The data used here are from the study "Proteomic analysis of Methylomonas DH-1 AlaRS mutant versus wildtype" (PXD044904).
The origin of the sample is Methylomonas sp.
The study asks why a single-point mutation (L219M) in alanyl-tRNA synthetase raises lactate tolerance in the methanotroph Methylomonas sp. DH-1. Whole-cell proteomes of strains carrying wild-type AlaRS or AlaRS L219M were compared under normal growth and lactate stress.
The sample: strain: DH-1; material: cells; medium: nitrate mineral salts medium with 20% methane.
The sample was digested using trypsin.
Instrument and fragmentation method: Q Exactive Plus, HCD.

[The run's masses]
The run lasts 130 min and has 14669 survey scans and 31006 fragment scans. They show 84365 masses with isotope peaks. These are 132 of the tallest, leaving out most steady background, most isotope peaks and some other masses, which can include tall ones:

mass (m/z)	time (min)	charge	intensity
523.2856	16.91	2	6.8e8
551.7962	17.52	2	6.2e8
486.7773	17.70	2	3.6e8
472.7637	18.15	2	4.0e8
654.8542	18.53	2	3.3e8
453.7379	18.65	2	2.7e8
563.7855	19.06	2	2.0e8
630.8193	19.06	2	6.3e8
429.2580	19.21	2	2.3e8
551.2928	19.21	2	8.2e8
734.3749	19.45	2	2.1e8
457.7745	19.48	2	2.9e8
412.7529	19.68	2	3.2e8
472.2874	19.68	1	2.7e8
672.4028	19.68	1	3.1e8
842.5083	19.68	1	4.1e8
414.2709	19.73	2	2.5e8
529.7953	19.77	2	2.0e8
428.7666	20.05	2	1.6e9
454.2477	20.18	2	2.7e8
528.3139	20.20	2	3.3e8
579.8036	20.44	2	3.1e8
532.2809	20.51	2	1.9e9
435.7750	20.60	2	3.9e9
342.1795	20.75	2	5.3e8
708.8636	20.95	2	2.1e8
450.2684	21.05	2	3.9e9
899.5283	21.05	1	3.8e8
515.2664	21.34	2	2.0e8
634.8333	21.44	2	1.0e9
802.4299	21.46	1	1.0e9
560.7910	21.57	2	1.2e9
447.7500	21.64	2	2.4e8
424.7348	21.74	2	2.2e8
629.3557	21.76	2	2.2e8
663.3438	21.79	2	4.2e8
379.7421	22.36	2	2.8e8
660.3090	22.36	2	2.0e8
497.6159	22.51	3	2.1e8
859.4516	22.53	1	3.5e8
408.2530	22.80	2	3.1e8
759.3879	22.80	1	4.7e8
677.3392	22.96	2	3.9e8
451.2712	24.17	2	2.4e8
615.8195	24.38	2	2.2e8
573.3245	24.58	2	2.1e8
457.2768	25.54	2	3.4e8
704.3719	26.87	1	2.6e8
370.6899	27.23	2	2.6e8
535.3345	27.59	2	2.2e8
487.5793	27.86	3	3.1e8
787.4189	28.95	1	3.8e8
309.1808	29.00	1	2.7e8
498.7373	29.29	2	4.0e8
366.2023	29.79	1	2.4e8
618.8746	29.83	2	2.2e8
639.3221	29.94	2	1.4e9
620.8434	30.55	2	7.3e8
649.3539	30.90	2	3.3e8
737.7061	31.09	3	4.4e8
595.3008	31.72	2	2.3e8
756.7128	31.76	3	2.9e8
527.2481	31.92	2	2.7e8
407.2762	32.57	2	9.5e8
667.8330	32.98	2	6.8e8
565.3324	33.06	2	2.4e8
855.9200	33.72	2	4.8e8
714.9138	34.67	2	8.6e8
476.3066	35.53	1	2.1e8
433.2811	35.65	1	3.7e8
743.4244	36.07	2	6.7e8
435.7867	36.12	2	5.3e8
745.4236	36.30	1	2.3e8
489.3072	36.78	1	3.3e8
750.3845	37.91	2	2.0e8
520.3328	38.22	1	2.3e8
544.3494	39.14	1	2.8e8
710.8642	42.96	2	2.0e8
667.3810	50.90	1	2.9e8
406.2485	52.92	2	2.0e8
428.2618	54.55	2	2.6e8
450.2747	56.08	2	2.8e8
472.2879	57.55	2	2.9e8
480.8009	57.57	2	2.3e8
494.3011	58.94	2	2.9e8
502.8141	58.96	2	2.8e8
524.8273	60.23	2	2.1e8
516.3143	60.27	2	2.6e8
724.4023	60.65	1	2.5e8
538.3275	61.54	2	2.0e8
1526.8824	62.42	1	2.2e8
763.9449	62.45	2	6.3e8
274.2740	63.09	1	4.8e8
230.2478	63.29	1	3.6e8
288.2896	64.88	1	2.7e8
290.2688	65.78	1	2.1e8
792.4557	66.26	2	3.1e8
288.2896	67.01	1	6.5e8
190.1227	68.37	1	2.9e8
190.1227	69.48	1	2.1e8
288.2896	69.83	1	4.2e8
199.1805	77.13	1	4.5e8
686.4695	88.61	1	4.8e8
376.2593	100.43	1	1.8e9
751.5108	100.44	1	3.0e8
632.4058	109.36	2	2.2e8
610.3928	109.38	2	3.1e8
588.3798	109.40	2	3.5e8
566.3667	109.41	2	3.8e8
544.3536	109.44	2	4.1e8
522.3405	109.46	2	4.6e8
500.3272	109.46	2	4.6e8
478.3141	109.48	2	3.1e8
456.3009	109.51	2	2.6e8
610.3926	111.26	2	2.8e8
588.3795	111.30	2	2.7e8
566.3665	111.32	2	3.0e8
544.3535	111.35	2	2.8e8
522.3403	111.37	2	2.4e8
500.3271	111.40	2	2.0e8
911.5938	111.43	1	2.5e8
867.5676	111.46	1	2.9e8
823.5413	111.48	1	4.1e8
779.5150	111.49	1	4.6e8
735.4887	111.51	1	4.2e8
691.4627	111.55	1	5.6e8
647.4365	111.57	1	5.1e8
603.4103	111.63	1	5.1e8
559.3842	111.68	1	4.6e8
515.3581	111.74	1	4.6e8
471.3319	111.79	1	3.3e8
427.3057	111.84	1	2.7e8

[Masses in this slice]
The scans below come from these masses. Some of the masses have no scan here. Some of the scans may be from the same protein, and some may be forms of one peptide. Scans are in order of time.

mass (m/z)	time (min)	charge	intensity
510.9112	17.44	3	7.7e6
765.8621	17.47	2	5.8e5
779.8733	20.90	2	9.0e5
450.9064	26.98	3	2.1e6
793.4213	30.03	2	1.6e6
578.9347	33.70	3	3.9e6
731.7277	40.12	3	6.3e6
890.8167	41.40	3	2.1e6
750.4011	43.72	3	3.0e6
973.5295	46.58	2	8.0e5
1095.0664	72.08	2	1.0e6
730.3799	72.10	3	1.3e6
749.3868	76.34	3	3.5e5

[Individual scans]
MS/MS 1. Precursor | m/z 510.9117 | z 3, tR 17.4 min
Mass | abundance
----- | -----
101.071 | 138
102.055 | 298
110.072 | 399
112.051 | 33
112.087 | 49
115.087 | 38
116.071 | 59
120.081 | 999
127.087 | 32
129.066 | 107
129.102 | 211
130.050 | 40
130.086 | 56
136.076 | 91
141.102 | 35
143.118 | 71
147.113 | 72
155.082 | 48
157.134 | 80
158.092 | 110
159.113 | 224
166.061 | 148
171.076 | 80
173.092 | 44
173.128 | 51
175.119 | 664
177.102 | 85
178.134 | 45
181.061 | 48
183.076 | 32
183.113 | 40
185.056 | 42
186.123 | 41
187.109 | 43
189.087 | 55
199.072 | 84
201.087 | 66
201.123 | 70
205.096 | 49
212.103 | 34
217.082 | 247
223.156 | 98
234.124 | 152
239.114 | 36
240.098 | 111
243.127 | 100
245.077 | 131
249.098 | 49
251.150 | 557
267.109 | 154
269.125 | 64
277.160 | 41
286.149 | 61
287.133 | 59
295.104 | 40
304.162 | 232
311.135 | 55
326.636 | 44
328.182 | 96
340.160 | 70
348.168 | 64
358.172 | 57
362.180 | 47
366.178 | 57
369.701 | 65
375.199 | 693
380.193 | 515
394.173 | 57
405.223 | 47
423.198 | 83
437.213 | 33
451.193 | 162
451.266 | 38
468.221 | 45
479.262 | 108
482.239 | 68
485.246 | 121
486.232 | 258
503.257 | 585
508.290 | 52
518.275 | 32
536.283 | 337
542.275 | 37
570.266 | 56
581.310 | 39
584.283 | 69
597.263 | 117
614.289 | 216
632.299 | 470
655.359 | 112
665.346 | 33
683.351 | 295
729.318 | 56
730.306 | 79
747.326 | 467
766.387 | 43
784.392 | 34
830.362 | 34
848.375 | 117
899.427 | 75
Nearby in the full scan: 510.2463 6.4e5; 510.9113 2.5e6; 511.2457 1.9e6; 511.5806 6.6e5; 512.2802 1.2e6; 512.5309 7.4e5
Assignments: imm. F at 120.081, y3 at 375.199, y1 at 175.119, y4 at 503.257, b2 at 251.150, b3 at 380.193, y5 at 632.299, y6 at 747.326, imm. H at 110.072, b5 at 536.283, imm. E at 102.055, b6 at 683.351, y4-NH3 at 486.232, int(TD) at 217.082, y2 at 304.162, b11++ at 614.289, int(HE) at 267.109, imm. Q at 101.071, int(DE) at 245.077, y4-H2O at 485.246, y7 at 848.375, a6 at 655.359, y1-NH3 at 158.092, b4 at 479.262, y4-H2O++ at 243.127, a2 at 223.156, int(GF-CO) at 177.102, int(TD-H2O) at 199.072, int(HEVG) at 423.198, y6-NH3 at 730.306, b8 at 899.427, int(AE) at 201.087, int(HEV-H2O) at 348.168, y2-H2O at 286.149, y2-NH3 at 287.133, int(HEV) at 366.178, y3-NH3 at 358.172, y6-H2O at 729.318, int(TD-CO) at 189.087, a5 at 508.290, int(GF) at 205.096, imm. R-NH3 at 112.087, int(HE-H2O) at 249.098, b3-H2O at 362.180, int(AE-CO) at 173.092, b7-H2O at 766.387, a4 at 451.266, int(HE-CO) at 239.114, b7 at 784.392, y7-H2O at 830.362, b6-H2O at 665.346, int(AE-H2O) at 183.076, b5-H2O at 518.275
Possible peptides:
#1 LHEVGFTDEQAER (secure)
From: DUF1640 domain-containing protein (A1356_06675, A0A177PGQ1, Methylomonas koyamae)

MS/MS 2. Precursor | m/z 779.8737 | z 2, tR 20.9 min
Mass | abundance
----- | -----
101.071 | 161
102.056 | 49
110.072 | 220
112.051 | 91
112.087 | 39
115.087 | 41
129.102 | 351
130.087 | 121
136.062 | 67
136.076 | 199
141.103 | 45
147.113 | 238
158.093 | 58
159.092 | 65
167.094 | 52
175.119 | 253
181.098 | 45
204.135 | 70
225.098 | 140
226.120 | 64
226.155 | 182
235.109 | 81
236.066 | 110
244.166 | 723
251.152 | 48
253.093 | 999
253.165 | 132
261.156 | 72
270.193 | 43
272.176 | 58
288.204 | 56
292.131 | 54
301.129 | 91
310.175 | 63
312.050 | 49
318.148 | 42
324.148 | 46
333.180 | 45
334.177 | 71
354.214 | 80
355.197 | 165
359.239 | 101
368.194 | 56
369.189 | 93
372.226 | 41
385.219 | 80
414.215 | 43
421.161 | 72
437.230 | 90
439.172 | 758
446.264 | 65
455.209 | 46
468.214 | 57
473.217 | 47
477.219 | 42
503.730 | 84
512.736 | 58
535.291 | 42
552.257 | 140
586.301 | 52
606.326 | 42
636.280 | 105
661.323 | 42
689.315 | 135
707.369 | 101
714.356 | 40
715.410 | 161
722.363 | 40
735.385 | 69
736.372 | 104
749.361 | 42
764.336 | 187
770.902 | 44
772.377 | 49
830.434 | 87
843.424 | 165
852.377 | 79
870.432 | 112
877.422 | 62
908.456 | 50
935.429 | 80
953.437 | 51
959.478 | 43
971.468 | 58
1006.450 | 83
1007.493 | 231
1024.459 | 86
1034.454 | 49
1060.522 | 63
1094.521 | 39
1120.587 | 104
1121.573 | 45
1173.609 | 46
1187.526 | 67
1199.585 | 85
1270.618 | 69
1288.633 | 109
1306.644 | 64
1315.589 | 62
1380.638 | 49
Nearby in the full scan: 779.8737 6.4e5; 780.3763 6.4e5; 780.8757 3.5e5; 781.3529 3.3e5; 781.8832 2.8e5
Assignments: b2 at 253.093, b3 at 439.172, y2 at 244.166, y1-H2O at 129.102, y1 at 147.113, y8 at 1007.493, imm. H at 110.072, imm. Y at 136.076, y2-H2O at 226.155, y3-NH3 at 355.197, imm. Q at 101.071, b4 at 552.257, a2 at 225.098, b5 at 689.315, y1-NH3 at 130.087, y7 at 870.432, y10-H2O at 1288.633, y9 at 1120.587, y6 at 707.369, int(HY) at 301.129, int(HWI) at 437.230, b8 at 1024.459, b8-H2O++ at 503.730, b8-H2O at 1006.450, int(AY) at 235.109, y3-H2O at 354.214, b7-H2O at 935.429, b6 at 852.377, b3-H2O at 421.161, b9 at 1187.526, imm. W at 159.092, int(QP) at 226.120, y10 at 1306.644, b10 at 1315.589, b8++ at 512.736, b7-H2O++ at 468.214, int(YQ) at 292.131, b7 at 953.437, int(IH) at 251.152, int(HYTA) at 473.217, int(HW) at 324.148, int(IHY) at 414.215, a5 at 661.323, y4 at 535.291, y5 at 606.326, b7++ at 477.219, y3 at 372.226, y11++ at 722.363
Possible peptides:
#1 DHWIHYTAYQPK (secure)
From: Uncharacterized protein (A1507_06660, A0A177NNT3, Methylomonas koyamae)

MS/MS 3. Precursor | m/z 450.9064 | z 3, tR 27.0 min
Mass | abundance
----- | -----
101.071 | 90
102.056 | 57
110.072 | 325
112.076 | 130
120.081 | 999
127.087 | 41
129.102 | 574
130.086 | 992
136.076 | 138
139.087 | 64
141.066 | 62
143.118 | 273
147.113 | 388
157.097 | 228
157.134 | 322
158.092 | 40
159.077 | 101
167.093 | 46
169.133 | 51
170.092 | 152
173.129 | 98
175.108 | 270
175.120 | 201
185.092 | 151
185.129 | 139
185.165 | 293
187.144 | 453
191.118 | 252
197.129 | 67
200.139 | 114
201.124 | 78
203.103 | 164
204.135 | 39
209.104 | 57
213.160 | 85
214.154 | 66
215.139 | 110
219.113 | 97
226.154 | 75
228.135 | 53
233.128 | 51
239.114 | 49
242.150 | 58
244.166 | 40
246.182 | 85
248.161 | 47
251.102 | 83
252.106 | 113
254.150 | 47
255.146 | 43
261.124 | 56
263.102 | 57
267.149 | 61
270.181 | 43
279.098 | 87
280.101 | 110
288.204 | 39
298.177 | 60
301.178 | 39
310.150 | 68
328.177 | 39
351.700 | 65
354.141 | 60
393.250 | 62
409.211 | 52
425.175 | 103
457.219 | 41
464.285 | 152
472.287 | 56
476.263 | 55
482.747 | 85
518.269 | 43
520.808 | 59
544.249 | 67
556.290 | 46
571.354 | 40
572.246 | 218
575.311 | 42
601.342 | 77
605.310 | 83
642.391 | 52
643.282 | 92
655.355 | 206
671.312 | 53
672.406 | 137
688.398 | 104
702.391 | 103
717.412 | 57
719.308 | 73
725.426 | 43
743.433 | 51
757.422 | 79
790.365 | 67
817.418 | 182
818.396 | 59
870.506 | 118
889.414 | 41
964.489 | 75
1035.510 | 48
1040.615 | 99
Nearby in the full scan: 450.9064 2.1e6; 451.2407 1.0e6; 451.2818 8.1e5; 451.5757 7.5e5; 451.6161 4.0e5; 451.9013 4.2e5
Assignments: imm. F at 120.081, y1-NH3 at 130.086, y1-H2O at 129.102, y1 at 147.113, imm. H at 110.072, a2 at 175.108, y7 at 817.418, b2 at 203.103, y4 at 464.285, b2-H2O at 185.092, int(DTHA) at 425.175, y6 at 702.391, y8++ at 482.747, y2 at 246.182, y5 at 601.342, y8 at 964.489, int(THA) at 310.150, y3++ at 197.129, y6++ at 351.700, y3 at 393.250, int(DTH) at 354.141, b3-H2O at 298.177, y7++ at 409.211, y9++ at 518.269, int(THAF) at 457.219, y5++ at 301.178
Possible peptides:
#1 TTLAFDTHAFVK (secure)
From: DUF1640 domain-containing protein (A1356_06675, A0A177PGQ1, Methylomonas koyamae)

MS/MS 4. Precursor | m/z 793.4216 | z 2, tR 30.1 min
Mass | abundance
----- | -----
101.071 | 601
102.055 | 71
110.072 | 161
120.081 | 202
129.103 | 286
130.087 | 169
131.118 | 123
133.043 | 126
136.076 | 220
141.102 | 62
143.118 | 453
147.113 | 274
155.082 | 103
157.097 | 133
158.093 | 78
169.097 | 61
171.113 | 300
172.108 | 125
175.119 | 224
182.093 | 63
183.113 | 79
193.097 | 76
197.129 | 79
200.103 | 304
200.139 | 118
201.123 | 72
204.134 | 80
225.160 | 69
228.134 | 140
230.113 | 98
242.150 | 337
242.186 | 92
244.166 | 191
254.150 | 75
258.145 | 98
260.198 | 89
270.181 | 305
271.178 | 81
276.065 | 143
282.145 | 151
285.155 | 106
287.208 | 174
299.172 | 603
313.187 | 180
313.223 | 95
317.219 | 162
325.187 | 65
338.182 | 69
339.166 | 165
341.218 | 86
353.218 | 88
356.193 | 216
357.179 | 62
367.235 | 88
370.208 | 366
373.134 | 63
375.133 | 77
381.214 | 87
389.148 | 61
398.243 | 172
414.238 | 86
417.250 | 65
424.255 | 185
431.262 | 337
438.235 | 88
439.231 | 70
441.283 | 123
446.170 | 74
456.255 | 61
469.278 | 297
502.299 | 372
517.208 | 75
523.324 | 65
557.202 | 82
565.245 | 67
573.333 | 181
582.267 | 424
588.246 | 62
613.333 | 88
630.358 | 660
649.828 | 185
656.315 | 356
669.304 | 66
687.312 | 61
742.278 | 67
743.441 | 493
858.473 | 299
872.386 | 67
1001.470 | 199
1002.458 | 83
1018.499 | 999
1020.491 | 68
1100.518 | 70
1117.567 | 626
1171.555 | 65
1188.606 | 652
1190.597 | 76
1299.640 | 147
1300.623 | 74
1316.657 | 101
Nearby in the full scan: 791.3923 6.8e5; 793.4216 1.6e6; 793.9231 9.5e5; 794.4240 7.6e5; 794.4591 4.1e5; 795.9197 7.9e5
Assignments: y10 at 1018.499, y7 at 630.358, y12 at 1188.606, y11 at 1117.567, int(GIQ) at 299.172, imm. Q at 101.071, y8 at 743.441, int(GI-CO) at 143.118, y5 at 502.299, int(GIQA) at 370.208, y4 at 431.262, int(IQ) at 242.150, b3 at 270.181, int(QA) at 200.103, int(GI) at 171.113, y9 at 858.473, b5 at 469.278, a2 at 129.103, y1 at 147.113, int(ANGI) at 356.193, y10-NH3 at 1001.470, y13-H2O++ at 649.828, y6 at 573.333, int(IQA) at 313.187, b4 at 398.243, y1-NH3 at 130.087, y3 at 317.219, y13-NH3 at 1299.640, int(C(+57.02)D) at 276.065, b2 at 157.097, imm. C(cam) at 133.043, int(QA-CO) at 172.108, a5 at 441.283, int(NGI) at 285.155, y13 at 1316.657, a3 at 242.186, y2 at 260.198, y7-NH3 at 613.333, b4-NH3 at 381.214, y4-NH3 at 414.238, int(VC(+57.02)D) at 375.133, int(AVC(+57.02)D) at 446.170, int(DLGA) at 357.179, int(C(+57.02)DL) at 389.148
Possible peptides:
#1 VGIQAVC(+57.02)DLGAANGIK (secure)
From: Formylmethanofuran--tetrahydromethanopterin formyltransferase (ffsA, A0ABY2CMW6, Methylomonas methanica)

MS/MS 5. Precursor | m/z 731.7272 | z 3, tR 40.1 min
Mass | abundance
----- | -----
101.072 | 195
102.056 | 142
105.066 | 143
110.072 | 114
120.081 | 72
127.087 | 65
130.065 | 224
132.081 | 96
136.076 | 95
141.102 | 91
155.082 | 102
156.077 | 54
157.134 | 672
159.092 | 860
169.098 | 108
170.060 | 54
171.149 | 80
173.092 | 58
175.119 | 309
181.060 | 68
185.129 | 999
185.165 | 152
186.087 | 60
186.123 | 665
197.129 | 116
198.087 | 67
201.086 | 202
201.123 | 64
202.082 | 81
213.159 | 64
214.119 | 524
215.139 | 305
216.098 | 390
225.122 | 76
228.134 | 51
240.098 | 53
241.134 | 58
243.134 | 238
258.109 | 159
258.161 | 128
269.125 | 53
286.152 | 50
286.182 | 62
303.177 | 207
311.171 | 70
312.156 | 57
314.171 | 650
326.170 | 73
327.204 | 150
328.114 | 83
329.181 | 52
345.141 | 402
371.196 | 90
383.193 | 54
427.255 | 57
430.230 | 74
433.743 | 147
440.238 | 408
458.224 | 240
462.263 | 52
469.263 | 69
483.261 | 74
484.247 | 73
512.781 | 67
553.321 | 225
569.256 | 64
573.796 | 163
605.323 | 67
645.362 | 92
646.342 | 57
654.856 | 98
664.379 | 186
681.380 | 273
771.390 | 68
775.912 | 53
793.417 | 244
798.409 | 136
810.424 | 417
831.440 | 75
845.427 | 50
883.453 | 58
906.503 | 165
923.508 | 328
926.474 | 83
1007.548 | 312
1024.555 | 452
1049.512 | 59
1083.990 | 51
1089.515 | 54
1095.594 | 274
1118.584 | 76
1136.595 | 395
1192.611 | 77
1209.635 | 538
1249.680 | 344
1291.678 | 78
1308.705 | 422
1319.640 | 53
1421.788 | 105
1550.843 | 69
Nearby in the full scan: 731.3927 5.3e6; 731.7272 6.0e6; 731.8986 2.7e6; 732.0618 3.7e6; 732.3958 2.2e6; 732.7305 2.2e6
Assignments: b2 at 185.129, a2 at 157.134, int(VN-CO) at 186.123, b3 at 314.171, y10 at 1209.635, int(VN) at 214.119, y8 at 1024.555, y11 at 1308.705, y6 at 810.424, y3 at 440.238, int(SQE) at 345.141, int(SQ) at 216.098, y7 at 923.508, y1 at 175.119, int(TL) at 215.139, y9 at 1095.594, y5 at 681.380, int(ELSQ) at 458.224, int(EL) at 243.134, y4 at 553.321, y2 at 303.177, int(AE) at 201.086, imm. Q at 101.072, int(QE) at 258.109, int(IV-CO) at 185.165, int(IVN) at 327.204, imm. E at 102.056, int(TL-H2O) at 197.129, imm. H at 110.072, y12 at 1421.788, int(AT-H2O) at 155.082, y11++ at 654.856, int(QEI) at 371.196, y11-NH3 at 1291.678, y10-NH3 at 1192.611, int(EL-H2O) at 225.122, y14-NH3++ at 831.440, int(LSQ-H2O) at 311.171, y13 at 1550.843, b7 at 771.390, y10++ at 605.323, int(SQ-H2O) at 198.087, y8++ at 512.781, int(IV) at 213.159, int(LS) at 201.123, int(NA) at 186.087, int(AT) at 173.092, b4 at 427.255, y11-NH3++ at 646.342, y13++ at 775.912, int(QE-H2O) at 240.098, int(LSQ) at 329.181, y2-NH3 at 286.152
Possible peptides:
#1 LAELSQEIVNATLEQIHQR isolated at M+1 (secure)
From: DUF1640 domain-containing protein (A1356_06675, A0A177PGQ1, Methylomonas koyamae)

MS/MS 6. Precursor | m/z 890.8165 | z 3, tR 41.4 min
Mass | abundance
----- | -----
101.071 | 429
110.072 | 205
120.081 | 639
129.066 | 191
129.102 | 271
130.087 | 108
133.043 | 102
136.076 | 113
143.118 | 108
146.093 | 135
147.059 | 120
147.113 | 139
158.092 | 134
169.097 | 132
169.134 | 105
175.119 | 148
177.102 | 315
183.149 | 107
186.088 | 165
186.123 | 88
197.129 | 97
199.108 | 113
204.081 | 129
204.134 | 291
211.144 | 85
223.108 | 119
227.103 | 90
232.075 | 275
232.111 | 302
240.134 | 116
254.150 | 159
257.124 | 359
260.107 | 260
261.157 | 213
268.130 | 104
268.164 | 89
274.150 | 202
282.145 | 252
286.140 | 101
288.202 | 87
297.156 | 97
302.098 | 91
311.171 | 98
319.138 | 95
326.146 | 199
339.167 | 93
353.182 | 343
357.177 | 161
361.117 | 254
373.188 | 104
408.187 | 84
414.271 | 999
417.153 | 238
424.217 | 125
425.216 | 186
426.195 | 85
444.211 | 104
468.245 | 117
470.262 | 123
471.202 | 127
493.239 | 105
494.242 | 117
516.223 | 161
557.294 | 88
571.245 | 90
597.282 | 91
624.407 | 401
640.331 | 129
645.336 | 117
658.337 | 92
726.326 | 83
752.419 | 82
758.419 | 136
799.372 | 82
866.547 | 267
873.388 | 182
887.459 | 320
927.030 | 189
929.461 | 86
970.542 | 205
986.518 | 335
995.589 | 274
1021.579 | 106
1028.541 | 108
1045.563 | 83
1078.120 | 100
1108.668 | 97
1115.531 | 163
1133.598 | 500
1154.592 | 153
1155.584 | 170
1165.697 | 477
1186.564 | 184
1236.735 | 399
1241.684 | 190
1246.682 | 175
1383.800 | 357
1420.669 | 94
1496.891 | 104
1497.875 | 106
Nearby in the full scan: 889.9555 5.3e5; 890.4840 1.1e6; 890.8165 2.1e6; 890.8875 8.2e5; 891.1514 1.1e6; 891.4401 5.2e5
Assignments: y4 at 414.271, imm. F at 120.081, y12 at 1165.697, a2 at 101.071, y6 at 624.407, y13 at 1236.735, b3 at 257.124, y14 at 1383.800, y2 at 204.134, y10 at 995.589, y1-H2O at 129.102, y9 at 866.547, b4 at 417.153, y20++ at 970.542, b2 at 129.066, y19++ at 927.030, b5 at 516.223, int(PTSA) at 357.177, y1 at 147.113, int(PTSAL) at 470.262, y1-NH3 at 130.087, y15 at 1496.891, int(C(+57.02)VL) at 373.188, int(TSP-H2O) at 268.130, imm. C(cam) at 133.043, int(TSP) at 286.140, y11 at 1108.668, int(PLG) at 268.164, y2-H2O at 186.123, b8-H2O at 799.372
Possible peptides:
#1 AGQC(+57.02)VLTSPTSALFAGIEGGKPIPLGK isolated at M+1 (secure)
From: Formylmethanofuran--tetrahydromethanopterin formyltransferase (ffsA, A0ABY2CMW6, Methylomonas methanica)

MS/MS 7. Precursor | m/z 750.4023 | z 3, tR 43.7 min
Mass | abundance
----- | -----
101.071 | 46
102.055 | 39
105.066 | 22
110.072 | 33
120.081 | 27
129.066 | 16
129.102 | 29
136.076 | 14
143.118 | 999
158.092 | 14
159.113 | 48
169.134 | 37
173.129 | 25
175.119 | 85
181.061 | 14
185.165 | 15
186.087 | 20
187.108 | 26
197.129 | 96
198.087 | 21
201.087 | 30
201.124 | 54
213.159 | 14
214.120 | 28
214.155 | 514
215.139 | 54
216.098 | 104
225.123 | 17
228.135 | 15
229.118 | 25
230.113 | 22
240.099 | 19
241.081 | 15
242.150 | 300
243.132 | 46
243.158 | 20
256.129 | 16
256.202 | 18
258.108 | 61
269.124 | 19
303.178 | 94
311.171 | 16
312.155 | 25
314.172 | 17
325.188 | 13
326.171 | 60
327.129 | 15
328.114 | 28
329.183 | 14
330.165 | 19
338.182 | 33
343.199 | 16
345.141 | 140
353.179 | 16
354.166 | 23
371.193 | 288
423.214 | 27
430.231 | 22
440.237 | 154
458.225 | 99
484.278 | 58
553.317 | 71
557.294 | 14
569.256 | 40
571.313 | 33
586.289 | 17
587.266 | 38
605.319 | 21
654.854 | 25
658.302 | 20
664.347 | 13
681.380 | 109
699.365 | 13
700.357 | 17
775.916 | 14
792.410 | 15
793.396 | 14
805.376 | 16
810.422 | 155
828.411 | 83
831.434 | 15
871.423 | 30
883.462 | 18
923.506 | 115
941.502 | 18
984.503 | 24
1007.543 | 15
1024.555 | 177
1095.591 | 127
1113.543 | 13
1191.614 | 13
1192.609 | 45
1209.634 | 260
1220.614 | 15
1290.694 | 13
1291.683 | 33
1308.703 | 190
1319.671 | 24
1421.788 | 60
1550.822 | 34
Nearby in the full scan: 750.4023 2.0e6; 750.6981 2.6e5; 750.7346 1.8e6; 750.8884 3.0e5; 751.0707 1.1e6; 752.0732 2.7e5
Assignments: a1 at 143.118, a2 at 214.155, b2 at 242.150, b3 at 371.193, y10 at 1209.634, y11 at 1308.703, y8 at 1024.555, y6 at 810.422, y3 at 440.237, int(SQE) at 345.141, y9 at 1095.591, y7 at 923.506, y5 at 681.380, int(SQ) at 216.098, int(ELSQ) at 458.225, int(TL-H2O) at 197.129, y2 at 303.178, y1 at 175.119, b7 at 828.411, y4 at 553.317, int(QE) at 258.108, y12 at 1421.788, b4 at 484.278, int(LS) at 201.124, int(TL) at 215.139, imm. Q at 101.071, int(EL) at 243.132, y10-NH3 at 1192.609, imm. E at 102.055, y13 at 1550.822, y11-NH3 at 1291.683, imm. H at 110.072, b5 at 571.313, int(AE) at 201.087, int(VN) at 214.120, y3-NH3 at 423.214, y11++ at 654.854, int(ELS-H2O) at 312.155, int(LS-CO) at 173.129, int(QE-CO) at 230.113, y10++ at 605.319, int(SQ-H2O) at 198.087, int(NA) at 186.087, int(QE-H2O) at 240.099, int(ELS) at 330.165, y15++ at 883.462, b8 at 941.502, int(AEL) at 314.172, int(EL-H2O) at 225.123, a3 at 343.199, int(LSQ-H2O) at 311.171, b3-H2O at 353.179, y14-NH3++ at 831.434, int(SQE-H2O) at 327.129, int(IV-CO) at 185.165, y6-H2O at 792.410, y6-NH3 at 793.396, y13++ at 775.916, y1-NH3 at 158.092, int(LSQ) at 329.183, int(IV) at 213.159, b6 at 699.365, y11-H2O at 1290.694, y5-NH3 at 664.347, y10-H2O at 1191.614
Possible peptides:
#1 (+57.02)-LAELSQEIVNATLEQIHQR (favoured)
From: DUF1640 domain-containing protein (A1356_06675, A0A177PGQ1, Methylomonas koyamae), if the peptide is right

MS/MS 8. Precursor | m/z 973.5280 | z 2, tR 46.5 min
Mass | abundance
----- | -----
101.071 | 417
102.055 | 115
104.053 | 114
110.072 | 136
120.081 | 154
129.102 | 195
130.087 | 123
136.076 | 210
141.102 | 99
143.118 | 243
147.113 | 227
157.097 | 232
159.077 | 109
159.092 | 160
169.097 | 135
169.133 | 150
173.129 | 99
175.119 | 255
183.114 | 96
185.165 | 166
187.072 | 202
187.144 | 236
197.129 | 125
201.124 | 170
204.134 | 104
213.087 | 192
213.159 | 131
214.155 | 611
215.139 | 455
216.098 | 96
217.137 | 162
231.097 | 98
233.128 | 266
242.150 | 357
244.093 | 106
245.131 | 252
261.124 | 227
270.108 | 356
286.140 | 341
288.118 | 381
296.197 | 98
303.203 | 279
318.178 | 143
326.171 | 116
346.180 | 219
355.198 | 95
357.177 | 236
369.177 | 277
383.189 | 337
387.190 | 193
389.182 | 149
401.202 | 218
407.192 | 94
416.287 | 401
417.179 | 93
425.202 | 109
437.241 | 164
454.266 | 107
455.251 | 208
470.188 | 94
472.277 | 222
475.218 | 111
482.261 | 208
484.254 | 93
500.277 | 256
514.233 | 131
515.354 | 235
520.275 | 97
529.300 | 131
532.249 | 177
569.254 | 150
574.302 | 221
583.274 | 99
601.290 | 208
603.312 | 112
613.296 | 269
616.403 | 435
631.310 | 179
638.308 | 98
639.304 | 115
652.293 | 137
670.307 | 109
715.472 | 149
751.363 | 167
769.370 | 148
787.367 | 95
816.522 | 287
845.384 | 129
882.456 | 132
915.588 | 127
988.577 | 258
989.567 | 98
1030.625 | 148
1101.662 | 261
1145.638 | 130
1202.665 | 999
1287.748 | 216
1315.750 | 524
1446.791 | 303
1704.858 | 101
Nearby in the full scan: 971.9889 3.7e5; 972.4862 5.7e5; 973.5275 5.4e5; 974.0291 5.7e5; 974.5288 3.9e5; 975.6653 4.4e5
Assignments: y12 at 1202.665, y13 at 1315.750, y6 at 616.403, y4 at 416.287, int(GET) at 288.118, int(GET-H2O) at 270.108, b3 at 286.140, y14 at 1446.791, y8 at 816.522, y3 at 303.203, b4-H2O at 369.177, b6-H2O at 613.296, b5 at 500.277, y5 at 515.354, b2 at 157.097, y1 at 147.113, a5 at 472.277, int(TLM) at 346.180, int(GETL) at 401.202, b5-H2O at 482.261, a2 at 129.102, b4 at 387.190, b6 at 631.310, y7 at 715.472, y10 at 1030.625, y11 at 1145.638, y9 at 915.588, y1-NH3 at 130.087, imm. E at 102.055, imm. M at 104.053, int(MIGD) at 417.179
Possible peptides:
#1 VGETLMIGDDVTVTVLGVK (secure)
From: Translational regulator CsrA (csrA, A0A177MK19, Methylomonas methanica)

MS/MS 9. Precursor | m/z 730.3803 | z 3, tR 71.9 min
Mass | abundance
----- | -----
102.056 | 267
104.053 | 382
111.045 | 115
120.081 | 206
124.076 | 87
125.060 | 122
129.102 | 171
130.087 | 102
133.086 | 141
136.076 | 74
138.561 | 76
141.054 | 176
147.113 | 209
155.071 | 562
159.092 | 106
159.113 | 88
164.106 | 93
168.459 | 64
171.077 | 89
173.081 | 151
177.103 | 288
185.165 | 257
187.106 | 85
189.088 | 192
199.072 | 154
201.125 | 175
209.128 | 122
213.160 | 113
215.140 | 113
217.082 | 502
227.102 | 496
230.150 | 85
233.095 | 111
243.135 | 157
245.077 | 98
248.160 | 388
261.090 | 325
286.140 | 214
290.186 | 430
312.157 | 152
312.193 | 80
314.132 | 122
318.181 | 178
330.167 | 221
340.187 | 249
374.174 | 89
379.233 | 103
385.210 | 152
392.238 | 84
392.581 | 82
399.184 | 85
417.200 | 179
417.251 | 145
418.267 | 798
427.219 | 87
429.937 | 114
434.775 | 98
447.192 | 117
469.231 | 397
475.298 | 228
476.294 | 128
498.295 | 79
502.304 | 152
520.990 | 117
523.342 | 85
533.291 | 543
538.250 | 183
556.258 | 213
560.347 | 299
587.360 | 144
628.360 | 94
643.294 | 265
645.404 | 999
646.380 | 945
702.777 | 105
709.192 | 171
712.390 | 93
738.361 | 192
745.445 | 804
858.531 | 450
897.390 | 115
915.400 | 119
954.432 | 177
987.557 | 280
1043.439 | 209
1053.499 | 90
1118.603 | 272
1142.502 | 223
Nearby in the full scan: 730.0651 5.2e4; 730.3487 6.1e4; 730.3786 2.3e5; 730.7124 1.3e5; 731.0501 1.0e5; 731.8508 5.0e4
Assignments: y6 at 646.380, y7 at 745.445, y4 at 418.267, y5 at 533.291, b2 at 217.082, int(PE) at 227.102, y8 at 858.531, int(PEIE) at 469.231, y2 at 248.160, imm. M at 104.053, int(ME) at 261.090, y10 at 1118.603, imm. E at 102.056, b6 at 643.294, int(IV-CO) at 185.165, int(PEI) at 340.187, b3 at 330.167, int(IDG) at 286.140, int(PEIES) at 556.258, y1 at 147.113, a2 at 189.088, b7-H2O at 738.361, b4 at 417.200, b9-H2O at 954.432, y4-NH3++ at 201.125, y1-H2O at 129.102, int(EI) at 243.135, b2-H2O at 199.072, int(VIDG) at 385.210, b3-H2O at 312.157, int(SPE) at 314.132, int(ESVM) at 447.192, int(IV) at 213.160, int(LT) at 215.140, int(ME-CO) at 233.095, y1-NH3 at 130.087, y6-H2O at 628.360, int(MEI) at 374.174, int(SV-CO) at 159.113, int(LSPE) at 427.219, int(SV) at 187.106, b4-H2O at 399.184, y2-H2O at 230.150
Possible peptides:
#1 TDLSPEIESVMEIVIDGLTK (secure)
From: a variant or close relative of Formylmethanofuran--tetrahydromethanopterin formyltransferase (ffsA, A0ABY2CMW6, Methylomonas methanica)

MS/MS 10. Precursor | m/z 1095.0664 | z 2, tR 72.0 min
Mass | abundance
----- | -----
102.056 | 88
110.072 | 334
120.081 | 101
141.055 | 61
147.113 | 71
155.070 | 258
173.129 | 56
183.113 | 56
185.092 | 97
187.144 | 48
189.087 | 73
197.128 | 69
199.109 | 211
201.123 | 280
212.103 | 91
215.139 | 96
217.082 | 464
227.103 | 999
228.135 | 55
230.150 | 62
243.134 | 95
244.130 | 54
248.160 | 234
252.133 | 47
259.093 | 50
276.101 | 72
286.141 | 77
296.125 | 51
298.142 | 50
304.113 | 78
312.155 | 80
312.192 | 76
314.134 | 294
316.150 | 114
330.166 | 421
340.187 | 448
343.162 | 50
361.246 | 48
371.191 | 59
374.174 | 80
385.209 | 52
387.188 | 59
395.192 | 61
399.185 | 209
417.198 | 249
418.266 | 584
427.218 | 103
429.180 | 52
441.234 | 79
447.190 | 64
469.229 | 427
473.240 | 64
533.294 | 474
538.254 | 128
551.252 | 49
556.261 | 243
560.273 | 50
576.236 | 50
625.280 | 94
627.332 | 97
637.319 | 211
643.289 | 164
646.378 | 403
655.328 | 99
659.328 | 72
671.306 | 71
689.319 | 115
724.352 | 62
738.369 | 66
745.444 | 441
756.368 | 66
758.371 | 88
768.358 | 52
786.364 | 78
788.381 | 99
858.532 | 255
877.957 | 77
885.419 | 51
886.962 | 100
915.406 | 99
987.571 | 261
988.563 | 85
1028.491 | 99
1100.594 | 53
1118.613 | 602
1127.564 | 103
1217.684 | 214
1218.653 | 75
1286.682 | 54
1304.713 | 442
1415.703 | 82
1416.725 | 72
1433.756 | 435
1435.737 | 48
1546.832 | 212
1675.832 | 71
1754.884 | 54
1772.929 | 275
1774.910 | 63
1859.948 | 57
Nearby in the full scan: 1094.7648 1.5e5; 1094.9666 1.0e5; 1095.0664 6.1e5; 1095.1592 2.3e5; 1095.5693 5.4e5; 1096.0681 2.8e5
The same neutral mass as scan 9, at another charge and at about the same time. Shared peaks include that scan's y1, y2, y4, y5, y6, y7, y8 and y10.
Assignments: int(PE) at 227.103, y10 at 1118.613, y4 at 418.266, y5 at 533.294, b2 at 217.082, int(PEI) at 340.187, y12 at 1304.713, y7 at 745.444, y13 at 1433.756, int(PEIE) at 469.229, b3 at 330.166, y6 at 646.378, int(SPE) at 314.134, int(LS) at 201.123, y16 at 1772.929, y9 at 987.571, y8 at 858.532, b4 at 417.198, int(PEIES) at 556.261, y2 at 248.160, y11 at 1217.684, y14 at 1546.832, int(PE-CO) at 199.109, b4-H2O at 399.185, b6 at 643.289, int(DLS) at 316.150, int(LSPE) at 427.218, int(PEIESV) at 655.328, int(SP) at 185.092, int(LT) at 215.139, int(EI) at 243.134, b6-H2O at 625.280, imm. E at 102.056, b3-H2O at 312.155, int(MEI) at 374.174, int(IDG) at 286.141, a2 at 189.087, y13-NH3 at 1416.725, y1 at 147.113, int(LT-H2O) at 197.128, b7-H2O at 738.369, int(VMEI) at 473.240, int(ESVM) at 447.190, y2-H2O at 230.150, int(DGLT) at 387.188, int(LS-CO) at 173.129, int(LS-H2O) at 183.113, y10-H2O at 1100.594, int(VIDG) at 385.209, b8 at 885.419, int(SPE-H2O) at 296.125, int(DLS-H2O) at 298.142, y3 at 361.246, int(LT-CO) at 187.144
Possible peptides:
#1 TDLSPEIESVMEIVIDGLTK (secure)
From: a variant or close relative of Formylmethanofuran--tetrahydromethanopterin formyltransferase (ffsA, A0ABY2CMW6, Methylomonas methanica)

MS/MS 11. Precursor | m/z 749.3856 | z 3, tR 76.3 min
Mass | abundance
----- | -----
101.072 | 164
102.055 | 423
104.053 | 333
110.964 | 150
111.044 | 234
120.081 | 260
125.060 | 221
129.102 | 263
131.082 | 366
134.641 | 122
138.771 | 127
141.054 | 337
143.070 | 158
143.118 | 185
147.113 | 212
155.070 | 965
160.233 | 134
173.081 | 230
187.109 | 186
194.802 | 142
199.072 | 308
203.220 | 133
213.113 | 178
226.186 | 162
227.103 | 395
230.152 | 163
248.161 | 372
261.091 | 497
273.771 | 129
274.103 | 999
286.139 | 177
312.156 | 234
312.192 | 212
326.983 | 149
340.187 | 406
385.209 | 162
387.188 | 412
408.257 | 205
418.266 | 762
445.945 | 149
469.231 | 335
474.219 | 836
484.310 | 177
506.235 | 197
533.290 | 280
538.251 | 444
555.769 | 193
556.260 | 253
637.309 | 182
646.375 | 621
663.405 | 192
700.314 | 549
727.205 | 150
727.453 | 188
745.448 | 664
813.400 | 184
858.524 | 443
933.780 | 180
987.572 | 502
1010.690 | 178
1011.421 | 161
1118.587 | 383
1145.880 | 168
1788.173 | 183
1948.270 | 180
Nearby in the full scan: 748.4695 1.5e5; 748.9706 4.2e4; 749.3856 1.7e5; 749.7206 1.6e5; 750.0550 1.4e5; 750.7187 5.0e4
Against scan 9, this peptide measures about 57.02 Da heavier. Shared peaks include scan 9's y1, y2, y4, y5, y6, y7 and y8. Shifted by that mass: that scan's b2 to 274.103, b3 to 387.188, b4 to 474.219, b6 to 700.314.
Assignments: b2 at 274.103, b4 at 474.219, y4 at 418.266, y7 at 745.448, y6 at 646.375, b6 at 700.314, y9 at 987.572, int(ME) at 261.091, y8 at 858.524, imm. E at 102.055, b3 at 387.188, int(PEI) at 340.187, int(PE) at 227.103, y2 at 248.161, a1 at 131.082, int(PEIE) at 469.231, imm. M at 104.053, y5 at 533.290, y1-H2O at 129.102, int(PEIES) at 556.260, y1 at 147.113, int(SV) at 187.109, b7 at 813.400, int(IDG) at 286.139, y2-H2O at 230.152, int(VIDG) at 385.209
Possible peptides:
#1 (+57.02)-TDLSPEIESVMEIVIDGLTK (favoured)
From: a variant or close relative of Formylmethanofuran--tetrahydromethanopterin formyltransferase (ffsA, A0ABY2CMW6, Methylomonas methanica), if the peptide is right

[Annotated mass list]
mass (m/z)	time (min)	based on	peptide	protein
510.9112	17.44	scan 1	LHEVGFTDEQAER	DUF1640 domain-containing protein (A0A177PGQ1)
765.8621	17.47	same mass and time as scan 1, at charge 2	LHEVGFTDEQAER	DUF1640 domain-containing protein (A0A177PGQ1)
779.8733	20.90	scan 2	DHWIHYTAYQPK	Uncharacterized protein (A0A177NNT3)
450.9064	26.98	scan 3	TTLAFDTHAFVK	DUF1640 domain-containing protein (A0A177PGQ1)
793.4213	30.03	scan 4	VGIQAVC(+57.02)DLGAANGIK	ffsA
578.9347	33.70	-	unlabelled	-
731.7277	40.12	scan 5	LAELSQEIVNATLEQIHQR isolated at M+1	DUF1640 domain-containing protein (A0A177PGQ1)
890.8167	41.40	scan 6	AGQC(+57.02)VLTSPTSALFAGIEGGKPIPLGK isolated at M+1	ffsA
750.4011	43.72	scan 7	(+57.02)-LAELSQEIVNATLEQIHQR (uncertain)	DUF1640 domain-containing protein (A0A177PGQ1), if the peptide is right
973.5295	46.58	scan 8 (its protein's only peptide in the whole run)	VGETLMIGDDVTVTVLGVK	csrA (rests on one peptide)
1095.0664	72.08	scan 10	TDLSPEIESVMEIVIDGLTK	a variant or close relative of ffsA
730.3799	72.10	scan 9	TDLSPEIESVMEIVIDGLTK	a variant or close relative of ffsA
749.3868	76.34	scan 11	(+57.02)-TDLSPEIESVMEIVIDGLTK (uncertain)	a variant or close relative of ffsA, if the peptide is right

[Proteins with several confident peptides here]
- Scans 1, 3 and 5: 3 peptides of DUF1640 domain-containing protein (A1356_06675, A0A177PGQ1, Methylomonas koyamae). These scans cover residues 2-13 and 15-46 of its 98 residues. Scan 7 may belong here too.
- Scans 4, 6, 9 and 10: 3 peptides of Formylmethanofuran--tetrahydromethanopterin formyltransferase (ffsA, A0ABY2CMW6, Methylomonas methanica) or of its close relatives. Scan 11 may belong here too.